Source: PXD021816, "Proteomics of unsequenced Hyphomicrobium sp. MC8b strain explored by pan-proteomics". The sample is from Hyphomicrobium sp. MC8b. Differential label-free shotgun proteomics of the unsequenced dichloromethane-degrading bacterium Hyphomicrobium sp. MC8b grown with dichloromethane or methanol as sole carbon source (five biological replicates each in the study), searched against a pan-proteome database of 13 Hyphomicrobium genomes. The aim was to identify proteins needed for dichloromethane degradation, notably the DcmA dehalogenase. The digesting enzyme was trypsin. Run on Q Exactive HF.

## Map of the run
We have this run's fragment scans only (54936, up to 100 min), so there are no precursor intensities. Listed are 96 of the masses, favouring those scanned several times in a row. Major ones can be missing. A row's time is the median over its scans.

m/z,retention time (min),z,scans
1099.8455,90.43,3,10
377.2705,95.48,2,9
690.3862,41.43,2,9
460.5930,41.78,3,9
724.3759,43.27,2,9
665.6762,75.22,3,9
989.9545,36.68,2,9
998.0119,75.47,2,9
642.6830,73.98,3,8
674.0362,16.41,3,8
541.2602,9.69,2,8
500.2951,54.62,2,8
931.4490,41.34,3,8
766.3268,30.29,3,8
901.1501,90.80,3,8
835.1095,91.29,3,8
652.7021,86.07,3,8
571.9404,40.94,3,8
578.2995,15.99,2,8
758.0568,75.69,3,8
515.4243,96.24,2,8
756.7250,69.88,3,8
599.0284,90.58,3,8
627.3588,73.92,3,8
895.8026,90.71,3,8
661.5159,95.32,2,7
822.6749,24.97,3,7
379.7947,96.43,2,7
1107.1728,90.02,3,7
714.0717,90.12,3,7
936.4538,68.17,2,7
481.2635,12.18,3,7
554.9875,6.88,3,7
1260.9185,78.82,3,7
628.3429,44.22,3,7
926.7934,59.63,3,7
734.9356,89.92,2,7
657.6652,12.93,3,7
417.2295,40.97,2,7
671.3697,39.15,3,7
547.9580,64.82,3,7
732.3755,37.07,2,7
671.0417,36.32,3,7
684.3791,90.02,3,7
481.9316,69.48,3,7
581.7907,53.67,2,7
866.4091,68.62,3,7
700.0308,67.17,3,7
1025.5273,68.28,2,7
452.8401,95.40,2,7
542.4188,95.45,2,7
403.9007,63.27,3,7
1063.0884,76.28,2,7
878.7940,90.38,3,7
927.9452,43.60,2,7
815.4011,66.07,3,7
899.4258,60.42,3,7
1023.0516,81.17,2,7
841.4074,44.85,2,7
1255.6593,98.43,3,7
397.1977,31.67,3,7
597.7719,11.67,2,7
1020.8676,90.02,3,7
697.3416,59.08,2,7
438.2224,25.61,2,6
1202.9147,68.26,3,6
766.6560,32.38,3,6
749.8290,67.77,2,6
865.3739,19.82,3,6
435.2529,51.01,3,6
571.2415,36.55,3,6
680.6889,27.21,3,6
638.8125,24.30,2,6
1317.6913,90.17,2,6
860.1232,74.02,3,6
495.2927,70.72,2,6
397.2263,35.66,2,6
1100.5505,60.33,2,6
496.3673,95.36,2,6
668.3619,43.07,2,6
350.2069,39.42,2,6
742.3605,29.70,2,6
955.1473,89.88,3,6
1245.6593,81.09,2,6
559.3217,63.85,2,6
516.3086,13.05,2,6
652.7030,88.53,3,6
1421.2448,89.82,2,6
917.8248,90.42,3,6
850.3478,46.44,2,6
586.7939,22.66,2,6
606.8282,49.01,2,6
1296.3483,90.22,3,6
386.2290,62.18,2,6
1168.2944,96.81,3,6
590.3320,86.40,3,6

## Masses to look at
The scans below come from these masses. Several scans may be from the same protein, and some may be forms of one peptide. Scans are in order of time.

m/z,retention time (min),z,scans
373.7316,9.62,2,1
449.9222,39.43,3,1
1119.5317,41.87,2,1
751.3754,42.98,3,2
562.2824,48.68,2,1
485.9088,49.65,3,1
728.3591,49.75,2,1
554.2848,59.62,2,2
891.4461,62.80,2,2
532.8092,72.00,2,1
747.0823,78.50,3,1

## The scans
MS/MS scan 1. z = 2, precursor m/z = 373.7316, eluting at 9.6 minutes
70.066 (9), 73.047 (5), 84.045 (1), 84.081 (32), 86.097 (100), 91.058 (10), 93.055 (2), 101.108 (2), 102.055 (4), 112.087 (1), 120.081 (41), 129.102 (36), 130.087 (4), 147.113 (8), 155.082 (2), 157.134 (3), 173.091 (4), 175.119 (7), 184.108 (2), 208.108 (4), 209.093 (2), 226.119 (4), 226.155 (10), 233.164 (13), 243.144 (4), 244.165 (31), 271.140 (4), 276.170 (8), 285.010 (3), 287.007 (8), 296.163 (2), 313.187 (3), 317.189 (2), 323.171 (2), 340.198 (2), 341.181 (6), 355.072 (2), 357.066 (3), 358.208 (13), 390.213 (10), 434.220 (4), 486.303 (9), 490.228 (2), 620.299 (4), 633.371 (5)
Peaks accounted for: no assignments
Sequence: none found

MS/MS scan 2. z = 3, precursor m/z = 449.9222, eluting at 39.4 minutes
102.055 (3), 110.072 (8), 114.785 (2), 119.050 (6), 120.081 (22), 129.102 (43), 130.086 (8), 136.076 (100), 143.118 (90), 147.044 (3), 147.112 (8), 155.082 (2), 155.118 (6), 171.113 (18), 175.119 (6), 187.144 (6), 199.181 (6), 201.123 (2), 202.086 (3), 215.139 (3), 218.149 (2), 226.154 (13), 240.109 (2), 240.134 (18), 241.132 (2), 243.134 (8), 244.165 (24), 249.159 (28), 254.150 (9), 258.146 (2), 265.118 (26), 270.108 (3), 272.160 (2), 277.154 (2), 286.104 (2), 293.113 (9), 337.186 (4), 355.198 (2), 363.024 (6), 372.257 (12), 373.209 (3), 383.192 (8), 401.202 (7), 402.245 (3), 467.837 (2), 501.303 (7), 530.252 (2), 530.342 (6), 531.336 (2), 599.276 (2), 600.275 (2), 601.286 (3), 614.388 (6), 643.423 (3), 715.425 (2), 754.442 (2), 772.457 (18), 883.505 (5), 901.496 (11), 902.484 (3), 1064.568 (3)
Peaks accounted for: 102.06 = imm. E | 129.10 = y1-H2O | 130.09 = y1-NH3 | 136.08 = imm. Y | 143.12 = a2 | 147.11 = y1 | 171.11 = b2 | 187.14 = internal-TL-CO | 215.14 = internal-TL | 226.15 = y2-H2O | 240.13 = internal-EK-H2O | 243.13 = internal-LE | 244.17 = y2 | 249.16 = internal-IY-CO | 254.15 = internal-GTL-H2O | 258.15 = internal-EK | 265.12 = internal-YE-CO | 272.16 = internal-GTL | 277.15 = internal-IY | 293.11 = internal-YE | 337.19 = internal-EKP-H2O | 355.20 = internal-EKP | 372.26 = y3 | 401.20 = internal-EGTL | 501.30 = y4 | 614.39 = y5 | 715.43 = y6 | 754.44 = y7-H2O | 772.46 = y7 | 901.50 = y8 | 1064.57 = y9
Sequence: GLIYEGTLEKPK (confidence 0.99)
Protein: Arginine--tRNA ligase (argS, A0A1I7NEG5, Hyphomicrobium facile)

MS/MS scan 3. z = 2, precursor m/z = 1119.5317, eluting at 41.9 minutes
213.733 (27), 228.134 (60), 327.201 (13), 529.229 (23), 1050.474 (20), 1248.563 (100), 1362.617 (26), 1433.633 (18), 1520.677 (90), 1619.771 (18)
Peaks accounted for: 228.13 = b2 | 327.20 = b3 | 529.23 = y4 | 1050.47 = y9 | 1248.56 = y11 | 1362.62 = y12 | 1433.63 = y13 | 1520.68 = y14 | 1619.77 = y15
Sequence: LNVEYVSANPTGPMHVGHC[+57.0215]R (confidence 0.90)
Protein: Arginine--tRNA ligase (argS, A0A1I7NEG5, Hyphomicrobium facile)

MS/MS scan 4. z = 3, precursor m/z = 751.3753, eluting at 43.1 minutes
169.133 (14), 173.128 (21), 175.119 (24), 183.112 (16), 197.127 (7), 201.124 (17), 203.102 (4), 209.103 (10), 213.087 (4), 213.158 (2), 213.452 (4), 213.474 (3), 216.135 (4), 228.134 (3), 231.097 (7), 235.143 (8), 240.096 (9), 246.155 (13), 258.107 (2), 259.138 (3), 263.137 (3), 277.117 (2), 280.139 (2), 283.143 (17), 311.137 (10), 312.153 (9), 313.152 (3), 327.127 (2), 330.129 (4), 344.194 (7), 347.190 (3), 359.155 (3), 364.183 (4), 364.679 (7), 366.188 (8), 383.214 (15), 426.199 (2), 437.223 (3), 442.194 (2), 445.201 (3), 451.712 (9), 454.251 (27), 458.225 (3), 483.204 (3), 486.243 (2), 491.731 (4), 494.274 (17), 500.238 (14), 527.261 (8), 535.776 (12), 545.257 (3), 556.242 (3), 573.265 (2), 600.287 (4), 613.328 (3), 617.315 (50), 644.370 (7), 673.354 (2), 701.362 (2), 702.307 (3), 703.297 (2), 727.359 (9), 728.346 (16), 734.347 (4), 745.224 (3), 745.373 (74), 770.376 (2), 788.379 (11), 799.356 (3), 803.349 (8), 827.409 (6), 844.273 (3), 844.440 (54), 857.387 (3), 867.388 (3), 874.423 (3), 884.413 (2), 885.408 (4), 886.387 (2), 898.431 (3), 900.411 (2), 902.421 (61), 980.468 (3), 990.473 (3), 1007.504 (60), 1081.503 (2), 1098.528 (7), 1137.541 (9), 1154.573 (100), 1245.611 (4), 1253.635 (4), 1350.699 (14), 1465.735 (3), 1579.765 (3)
Peaks accounted for: 169.13 = internal-PV-CO | 173.13 = a2 | 175.12 = y1 | 183.11 = b2-H2O | 197.13 = internal-PV | 201.12 = b2 | 203.10 = internal-TE-CO | 209.10 = internal-AH | 213.09 = internal-TE-H2O | 216.14 = internal-SK | 228.13 = internal-VQ | 231.10 = internal-TE | 235.14 = internal-YV-CO | 240.10 = internal-EQ-H2O | 246.16 = y2 | 258.11 = internal-EQ | 263.14 = internal-YV | 280.14 = internal-AHA | 283.14 = internal-FY-CO | 311.14 = internal-FY | 312.15 = b3-H2O | 327.13 = internal-DNP | 344.19 = internal-QSK | 359.16 = internal-TEQ | 364.68 = y6-NH3++ | 366.19 = y3-NH3 | 383.21 = y3 | 426.20 = internal-DNPV | 437.22 = y4-NH3 | 445.20 = internal-SKDN | 451.71 = b8++ | 454.25 = y4 | 458.23 = b4 | 491.73 = b9-NH3++ | 500.24 = b9++ | 545.26 = b5 | 600.29 = y5-NH3 | 617.32 = y5 | 673.35 = b6 | 728.35 = y6-NH3 | 745.37 = y6 | 770.38 = b7-H2O | 788.38 = b7 | 827.41 = y7-NH3 | 844.44 = y7 | 874.42 = a8 | 884.41 = b8-H2O | 902.42 = b8 | 990.47 = y8-NH3 | 1007.50 = y8 | 1081.50 = b10-NH3 | 1137.54 = y9-NH3 | 1154.57 = y9 | 1245.61 = b11 | 1253.64 = y10 | 1350.70 = y11 | 1579.77 = y13
Sequence: VTEQSKDNPVFYVQYAHAR (confidence 0.99)
Protein: Arginine--tRNA ligase (argS, A0A1I7NEG5, Hyphomicrobium facile)

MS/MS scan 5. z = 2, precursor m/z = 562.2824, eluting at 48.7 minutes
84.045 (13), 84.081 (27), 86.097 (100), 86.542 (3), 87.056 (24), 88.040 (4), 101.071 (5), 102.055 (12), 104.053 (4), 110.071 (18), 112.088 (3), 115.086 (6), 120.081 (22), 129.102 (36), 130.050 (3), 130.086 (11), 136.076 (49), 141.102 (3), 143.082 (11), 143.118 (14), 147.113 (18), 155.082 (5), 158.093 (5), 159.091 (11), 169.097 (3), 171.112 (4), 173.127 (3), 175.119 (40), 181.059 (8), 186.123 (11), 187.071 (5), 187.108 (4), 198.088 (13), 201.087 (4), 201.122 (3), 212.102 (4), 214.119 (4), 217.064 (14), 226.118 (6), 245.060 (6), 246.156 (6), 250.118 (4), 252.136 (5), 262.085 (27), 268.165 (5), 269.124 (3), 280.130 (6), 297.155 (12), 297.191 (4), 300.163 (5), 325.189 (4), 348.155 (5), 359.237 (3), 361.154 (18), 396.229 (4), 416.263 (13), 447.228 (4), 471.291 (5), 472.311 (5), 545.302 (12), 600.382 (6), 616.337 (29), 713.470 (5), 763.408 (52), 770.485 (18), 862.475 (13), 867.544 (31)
Peaks accounted for: no assignments
Sequence: not identified

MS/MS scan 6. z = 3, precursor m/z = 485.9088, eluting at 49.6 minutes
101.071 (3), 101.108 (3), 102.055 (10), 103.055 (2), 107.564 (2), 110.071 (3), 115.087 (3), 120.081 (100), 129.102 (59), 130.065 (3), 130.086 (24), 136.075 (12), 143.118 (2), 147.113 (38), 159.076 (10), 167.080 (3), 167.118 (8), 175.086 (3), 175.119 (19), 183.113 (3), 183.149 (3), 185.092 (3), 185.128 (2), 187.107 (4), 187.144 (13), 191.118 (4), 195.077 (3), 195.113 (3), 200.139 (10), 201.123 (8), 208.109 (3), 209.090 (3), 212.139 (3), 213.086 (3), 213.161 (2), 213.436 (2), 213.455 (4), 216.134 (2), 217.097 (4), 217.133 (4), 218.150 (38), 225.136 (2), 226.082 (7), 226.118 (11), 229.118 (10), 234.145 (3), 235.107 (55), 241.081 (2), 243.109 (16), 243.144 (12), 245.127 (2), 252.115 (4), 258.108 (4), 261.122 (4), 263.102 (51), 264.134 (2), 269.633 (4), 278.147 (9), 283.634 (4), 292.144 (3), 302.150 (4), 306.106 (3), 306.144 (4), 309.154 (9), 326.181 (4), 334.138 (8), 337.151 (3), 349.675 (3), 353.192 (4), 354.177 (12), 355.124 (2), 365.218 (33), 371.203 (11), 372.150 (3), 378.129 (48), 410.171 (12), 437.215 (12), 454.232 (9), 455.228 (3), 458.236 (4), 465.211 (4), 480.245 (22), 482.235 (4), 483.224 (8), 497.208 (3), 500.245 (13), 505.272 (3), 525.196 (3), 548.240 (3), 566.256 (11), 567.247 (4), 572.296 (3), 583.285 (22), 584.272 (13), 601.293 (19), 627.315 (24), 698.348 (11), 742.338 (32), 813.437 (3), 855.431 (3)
Peaks accounted for: 101.07 = imm. Q | 101.11 = a1 | 102.06 = imm. E | 120.08 = imm. F | 129.10 = y1-H2O | 130.09 = y1-NH3 | 147.11 = y1 | 183.11 = y3++ | 200.14 = y2-H2O | 201.12 = y2-NH3 | 218.15 = y2 | 225.14 = b2-H2O | 226.12 = b2-NH3 | 229.12 = internal-LD | 235.11 = internal-DF-CO | 243.11 = internal-NQ | 243.14 = b2 | 258.11 = internal-QE | 263.10 = internal-DF | 292.14 = b5-H2O++ | 334.14 = internal-DFA | 353.19 = b3-H2O | 354.18 = b3-NH3 | 365.22 = y3 | 371.20 = b3 | 372.15 = internal-NQE | 378.13 = internal-DFD | 410.17 = internal-FDF | 480.25 = y4 | 482.24 = b4-H2O | 483.22 = b4-NH3 | 500.25 = b4 | 525.20 = internal-DFDF | 583.29 = b5-H2O | 584.27 = b5-NH3 | 601.29 = b5 | 627.32 = y5 | 742.34 = y6 | 855.43 = y7
Sequence: KNQETLDFDFAK (confidence 0.99)
Protein: Arginine--tRNA ligase (argS, A0A1I7NEG5, Hyphomicrobium facile)

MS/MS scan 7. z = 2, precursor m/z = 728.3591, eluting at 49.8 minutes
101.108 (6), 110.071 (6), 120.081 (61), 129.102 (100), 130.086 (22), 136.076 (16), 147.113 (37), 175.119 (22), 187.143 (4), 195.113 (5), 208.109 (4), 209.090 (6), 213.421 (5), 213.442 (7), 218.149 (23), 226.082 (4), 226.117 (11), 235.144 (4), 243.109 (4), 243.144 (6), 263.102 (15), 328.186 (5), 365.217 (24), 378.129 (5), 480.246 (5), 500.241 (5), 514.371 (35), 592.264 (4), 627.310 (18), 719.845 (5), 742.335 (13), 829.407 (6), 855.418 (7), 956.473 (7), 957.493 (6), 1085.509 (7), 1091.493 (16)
Same neutral mass as scan 6, in a different charge state and at about the same time. Shared peaks include scan 6's b4, y1, y2, y3, y4, y5, y6 and y7.
Peaks accounted for: 101.11 = a1 | 120.08 = imm. F | 129.10 = y1-H2O | 130.09 = y1-NH3 | 147.11 = y1 | 218.15 = y2 | 226.12 = b2-NH3 | 243.11 = internal-NQ | 243.14 = b2 | 263.10 = internal-DF | 365.22 = y3 | 378.13 = internal-DFD | 480.25 = y4 | 500.24 = b4 | 627.31 = y5 | 719.85 = precursor-NH3++ | 742.34 = y6 | 829.41 = b7 | 855.42 = y7 | 956.47 = y8 | 1085.51 = y9 | 1091.49 = b9
Sequence: KNQETLDFDFAK (confidence 0.99)
Protein: Arginine--tRNA ligase (argS, A0A1I7NEG5, Hyphomicrobium facile)

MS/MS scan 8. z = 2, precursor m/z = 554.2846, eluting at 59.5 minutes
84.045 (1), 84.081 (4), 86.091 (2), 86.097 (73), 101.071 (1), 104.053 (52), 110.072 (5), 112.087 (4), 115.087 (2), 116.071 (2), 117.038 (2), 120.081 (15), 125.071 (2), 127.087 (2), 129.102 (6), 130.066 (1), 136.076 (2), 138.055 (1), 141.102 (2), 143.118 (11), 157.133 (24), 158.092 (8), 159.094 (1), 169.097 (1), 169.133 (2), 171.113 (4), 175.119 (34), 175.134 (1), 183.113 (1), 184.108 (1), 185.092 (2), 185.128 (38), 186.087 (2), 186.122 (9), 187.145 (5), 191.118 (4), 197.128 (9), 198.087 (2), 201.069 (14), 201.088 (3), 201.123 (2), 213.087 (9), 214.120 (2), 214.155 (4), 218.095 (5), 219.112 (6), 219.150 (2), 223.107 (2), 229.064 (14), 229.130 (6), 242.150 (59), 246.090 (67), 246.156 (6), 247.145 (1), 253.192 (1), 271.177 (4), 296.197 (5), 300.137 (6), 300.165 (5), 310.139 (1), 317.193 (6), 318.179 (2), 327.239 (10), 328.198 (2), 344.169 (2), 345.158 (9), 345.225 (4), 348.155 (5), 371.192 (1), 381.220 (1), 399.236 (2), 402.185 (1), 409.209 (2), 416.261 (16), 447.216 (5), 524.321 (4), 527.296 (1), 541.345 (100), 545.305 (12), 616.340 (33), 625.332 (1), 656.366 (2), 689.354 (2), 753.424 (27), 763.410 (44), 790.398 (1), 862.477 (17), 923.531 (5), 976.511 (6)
Peaks accounted for: no assignments
Sequence: no confident match

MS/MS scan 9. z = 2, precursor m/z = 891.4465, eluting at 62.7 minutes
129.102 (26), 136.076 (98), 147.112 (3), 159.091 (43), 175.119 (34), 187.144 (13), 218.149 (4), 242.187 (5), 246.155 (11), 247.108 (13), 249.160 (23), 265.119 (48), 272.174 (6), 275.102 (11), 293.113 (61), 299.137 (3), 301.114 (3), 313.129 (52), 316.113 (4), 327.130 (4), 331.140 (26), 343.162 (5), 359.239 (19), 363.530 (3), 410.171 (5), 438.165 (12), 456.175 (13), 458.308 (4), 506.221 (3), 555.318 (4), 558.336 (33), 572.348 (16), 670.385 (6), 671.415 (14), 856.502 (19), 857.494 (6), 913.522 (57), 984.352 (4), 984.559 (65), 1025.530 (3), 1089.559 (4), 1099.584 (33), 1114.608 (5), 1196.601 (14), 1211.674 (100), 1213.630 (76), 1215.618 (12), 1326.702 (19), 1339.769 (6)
Peaks accounted for: 136.08 = imm. Y | 175.12 = y1 | 246.16 = y2 | 265.12 = a2 | 275.10 = b2-H2O | 293.11 = b2 | 301.11 = internal-NDA | 343.16 = internal-IND | 359.24 = y3 | 438.17 = b3-H2O | 456.18 = b3 | 458.31 = y4 | 506.22 = internal-YIND | 555.32 = y5-NH3 | 572.35 = y5 | 671.42 = y6 | 856.50 = y8 | 913.52 = y9 | 984.56 = y10 | 1099.58 = y11 | 1196.60 = y12-NH3 | 1213.63 = y12 | 1326.70 = y13
Sequence: EYYINDAGGQVNVLAR (confidence 0.99)
Protein: Arginine--tRNA ligase (argS, A0A1I7NEG5, Hyphomicrobium facile)

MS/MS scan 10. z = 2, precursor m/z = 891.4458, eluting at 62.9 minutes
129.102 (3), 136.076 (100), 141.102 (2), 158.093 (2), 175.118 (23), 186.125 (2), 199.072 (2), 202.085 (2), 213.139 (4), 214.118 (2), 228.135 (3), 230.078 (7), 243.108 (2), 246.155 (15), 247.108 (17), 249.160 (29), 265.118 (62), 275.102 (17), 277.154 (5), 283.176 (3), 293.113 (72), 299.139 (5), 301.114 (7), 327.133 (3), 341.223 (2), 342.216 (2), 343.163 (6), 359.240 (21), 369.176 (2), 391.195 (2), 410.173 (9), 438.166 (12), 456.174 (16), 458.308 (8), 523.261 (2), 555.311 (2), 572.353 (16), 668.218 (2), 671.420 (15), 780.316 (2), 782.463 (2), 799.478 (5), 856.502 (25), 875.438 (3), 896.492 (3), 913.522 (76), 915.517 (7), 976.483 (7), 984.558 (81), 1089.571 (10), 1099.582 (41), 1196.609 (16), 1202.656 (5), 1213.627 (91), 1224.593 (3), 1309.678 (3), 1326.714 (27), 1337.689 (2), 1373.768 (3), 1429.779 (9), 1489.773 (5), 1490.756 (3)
The same precursor as scan 9 and at about the same time. Shared peaks include that scan's y5, y6, y8, y9, y10, y11, y12 and y13.
Peaks accounted for: 136.08 = imm. Y | 158.09 = y1-NH3 | 175.12 = y1 | 186.13 = internal-VN-CO | 214.12 = internal-VN | 228.14 = internal-IN | 230.08 = internal-ND | 243.11 = internal-GGQ | 246.16 = y2 | 249.16 = internal-YI-CO | 265.12 = a2 | 275.10 = b2-H2O | 277.15 = internal-YI | 293.11 = b2 | 299.14 = internal-YY-CO | 301.11 = internal-NDA | 327.13 = internal-YY | 342.22 = y3-NH3 | 343.16 = internal-IND | 359.24 = y3 | 391.20 = internal-YIN | 438.17 = b3-H2O | 456.17 = b3 | 458.31 = y4 | 572.35 = y5 | 671.42 = y6 | 780.32 = b6-H2O | 799.48 = y7 | 856.50 = y8 | 896.49 = y9-NH3 | 913.52 = y9 | 984.56 = y10 | 1099.58 = y11 | 1196.61 = y12-NH3 | 1213.63 = y12 | 1309.68 = y13-NH3 | 1326.71 = y13 | 1489.77 = y14
Sequence: EYYINDAGGQVNVLAR (confidence 0.99)
Protein: Arginine--tRNA ligase (argS, A0A1I7NEG5, Hyphomicrobium facile)

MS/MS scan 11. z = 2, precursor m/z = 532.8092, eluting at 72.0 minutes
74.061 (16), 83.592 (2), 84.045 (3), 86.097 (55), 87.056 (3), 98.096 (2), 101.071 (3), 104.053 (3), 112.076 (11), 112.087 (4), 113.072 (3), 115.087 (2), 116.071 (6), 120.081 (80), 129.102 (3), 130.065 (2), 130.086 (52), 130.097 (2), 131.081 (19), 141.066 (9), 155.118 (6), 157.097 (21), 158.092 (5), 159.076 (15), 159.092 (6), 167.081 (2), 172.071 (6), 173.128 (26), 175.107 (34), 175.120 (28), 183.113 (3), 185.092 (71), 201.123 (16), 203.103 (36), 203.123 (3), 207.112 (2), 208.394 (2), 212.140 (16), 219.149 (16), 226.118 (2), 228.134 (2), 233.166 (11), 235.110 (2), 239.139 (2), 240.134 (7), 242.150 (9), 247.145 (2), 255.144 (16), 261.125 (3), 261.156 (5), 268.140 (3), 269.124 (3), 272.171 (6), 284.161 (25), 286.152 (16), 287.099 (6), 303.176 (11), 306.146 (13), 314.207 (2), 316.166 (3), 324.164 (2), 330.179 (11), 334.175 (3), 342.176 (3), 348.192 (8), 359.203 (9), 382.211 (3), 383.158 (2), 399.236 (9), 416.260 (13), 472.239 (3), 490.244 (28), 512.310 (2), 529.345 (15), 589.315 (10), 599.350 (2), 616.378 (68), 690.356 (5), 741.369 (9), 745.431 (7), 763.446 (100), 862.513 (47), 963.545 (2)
Peaks accounted for: 74.06 = imm. T | 84.05 = imm. Q-NH3 | 86.10 = imm. L/I | 101.07 = imm. Q | 112.09 = imm. R-NH3 | 120.08 = imm. F | 158.09 = y1-NH3 | 175.12 = y1 | 284.16 = b3-H2O | 286.15 = y2-NH3 | 303.18 = y2 | 314.21 = internal-SLI | 330.18 = internal-IFS-H2O | 348.19 = internal-IFS | 399.24 = y3-NH3 | 416.26 = y3 | 529.35 = y4 | 599.35 = y5-NH3 | 616.38 = y5 | 745.43 = y6-H2O | 763.45 = y6
Sequence: STIFSLIQR (confidence 0.95); alternatively SITFSLIQR (confidence 0.05)
Protein: ATP-binding cassette, subfamily B (SAMN04488557_2912, A0A1I7NQS2, Hyphomicrobium facile)
Probably mixed in: SAFINGDLSTVMSPR, 3+, precursor 532.27. Ions: 159.08 = b2 | 272.17 = y2 | 306.15 = b3 | 359.20 = y3 | 490.24 = y4 | 589.32 = y5 | 690.36 = y6

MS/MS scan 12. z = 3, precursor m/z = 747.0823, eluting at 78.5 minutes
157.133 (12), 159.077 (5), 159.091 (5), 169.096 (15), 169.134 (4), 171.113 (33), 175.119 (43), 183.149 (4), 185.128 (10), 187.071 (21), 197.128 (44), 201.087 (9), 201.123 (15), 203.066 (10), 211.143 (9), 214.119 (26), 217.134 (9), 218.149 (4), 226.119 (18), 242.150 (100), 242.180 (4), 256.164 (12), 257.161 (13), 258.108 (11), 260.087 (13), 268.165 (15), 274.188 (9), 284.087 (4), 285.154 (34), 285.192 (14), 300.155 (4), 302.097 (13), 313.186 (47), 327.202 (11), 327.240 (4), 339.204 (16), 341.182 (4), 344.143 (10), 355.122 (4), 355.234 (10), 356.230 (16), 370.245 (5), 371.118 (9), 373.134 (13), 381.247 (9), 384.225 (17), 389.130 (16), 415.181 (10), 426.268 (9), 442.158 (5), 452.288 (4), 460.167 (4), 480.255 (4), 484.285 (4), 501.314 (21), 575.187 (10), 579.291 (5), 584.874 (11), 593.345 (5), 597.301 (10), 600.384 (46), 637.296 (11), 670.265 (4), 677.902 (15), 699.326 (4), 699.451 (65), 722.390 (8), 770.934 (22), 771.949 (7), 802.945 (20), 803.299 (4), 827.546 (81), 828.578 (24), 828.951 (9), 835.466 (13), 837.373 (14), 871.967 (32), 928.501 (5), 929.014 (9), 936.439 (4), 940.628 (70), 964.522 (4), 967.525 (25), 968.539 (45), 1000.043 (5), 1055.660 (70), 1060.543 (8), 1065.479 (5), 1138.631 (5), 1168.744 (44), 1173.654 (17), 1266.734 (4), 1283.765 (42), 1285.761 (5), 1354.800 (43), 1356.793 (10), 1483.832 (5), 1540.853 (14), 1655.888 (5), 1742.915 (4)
Peaks accounted for: 175.12 = y1 | 242.15 = b3 | 256.16 = internal-AAL | 257.16 = y2-NH3 | 258.11 = internal-GT[+27.9949]A | 260.09 = internal-SDG | 274.19 = y2 | 284.09 = internal-DGT[+27.9949]-H2O | 285.19 = a4 | 300.16 = internal-ADL | 302.10 = internal-DGT[+27.9949] | 313.19 = b4 | 327.20 = internal-VVQ | 327.24 = internal-VKV | 344.14 = internal-DLD | 355.23 = internal-VAAL | 356.23 = a5 | 370.25 = y3-NH3 | 373.13 = internal-DGT[+27.9949]A | 384.23 = b5 | 389.13 = internal-SDGT[+27.9949] | 415.18 = internal-ADLD | 584.87 = y10++ | 677.90 = y12++ | 770.93 = y14++ | 871.97 = y16++ | 928.50 = y17++ | 940.63 = y8 | 1055.66 = y9 | 1168.74 = y10 | 1266.73 = y11-NH3 | 1283.77 = y11 | 1354.80 = y12 | 1483.83 = y13 | 1540.85 = y14 | 1655.89 = y15 | 1742.92 = y16
Sequence: AAVAALSDGT[+27.9949]ADLDVKVVQLVR (confidence 0.90)
Protein: Arginine--tRNA ligase (argS, A0A1I7NEG5, Hyphomicrobium facile)

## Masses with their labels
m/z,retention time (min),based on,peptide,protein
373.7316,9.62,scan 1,not assigned,-
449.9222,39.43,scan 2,GLIYEGTLEKPK,argS
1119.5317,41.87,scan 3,LNVEYVSANPTGPMHVGHC[+57.0215]R,argS
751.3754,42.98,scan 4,VTEQSKDNPVFYVQYAHAR,argS
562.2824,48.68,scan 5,not assigned,-
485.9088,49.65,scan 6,KNQETLDFDFAK,argS
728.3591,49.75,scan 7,KNQETLDFDFAK,argS
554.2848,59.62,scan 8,not assigned,-
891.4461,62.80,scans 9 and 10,EYYINDAGGQVNVLAR,argS
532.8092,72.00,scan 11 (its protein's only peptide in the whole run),STIFSLIQR,"ATP-binding cassette, subfamily B (A0A1I7NQS2) (rests on one peptide)"
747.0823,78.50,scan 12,AAVAALSDGT[+27.9949]ADLDVKVVQLVR,argS

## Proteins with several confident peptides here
- Scans 2, 3, 4, 6, 7, 9, 10 and 12: 6 peptides of Arginine--tRNA ligase (argS, A0A1I7NEG5, Hyphomicrobium facile). These scans cover residues 124-143, 165-180, 285-296, 369-390 and 430-460 of its 586 residues.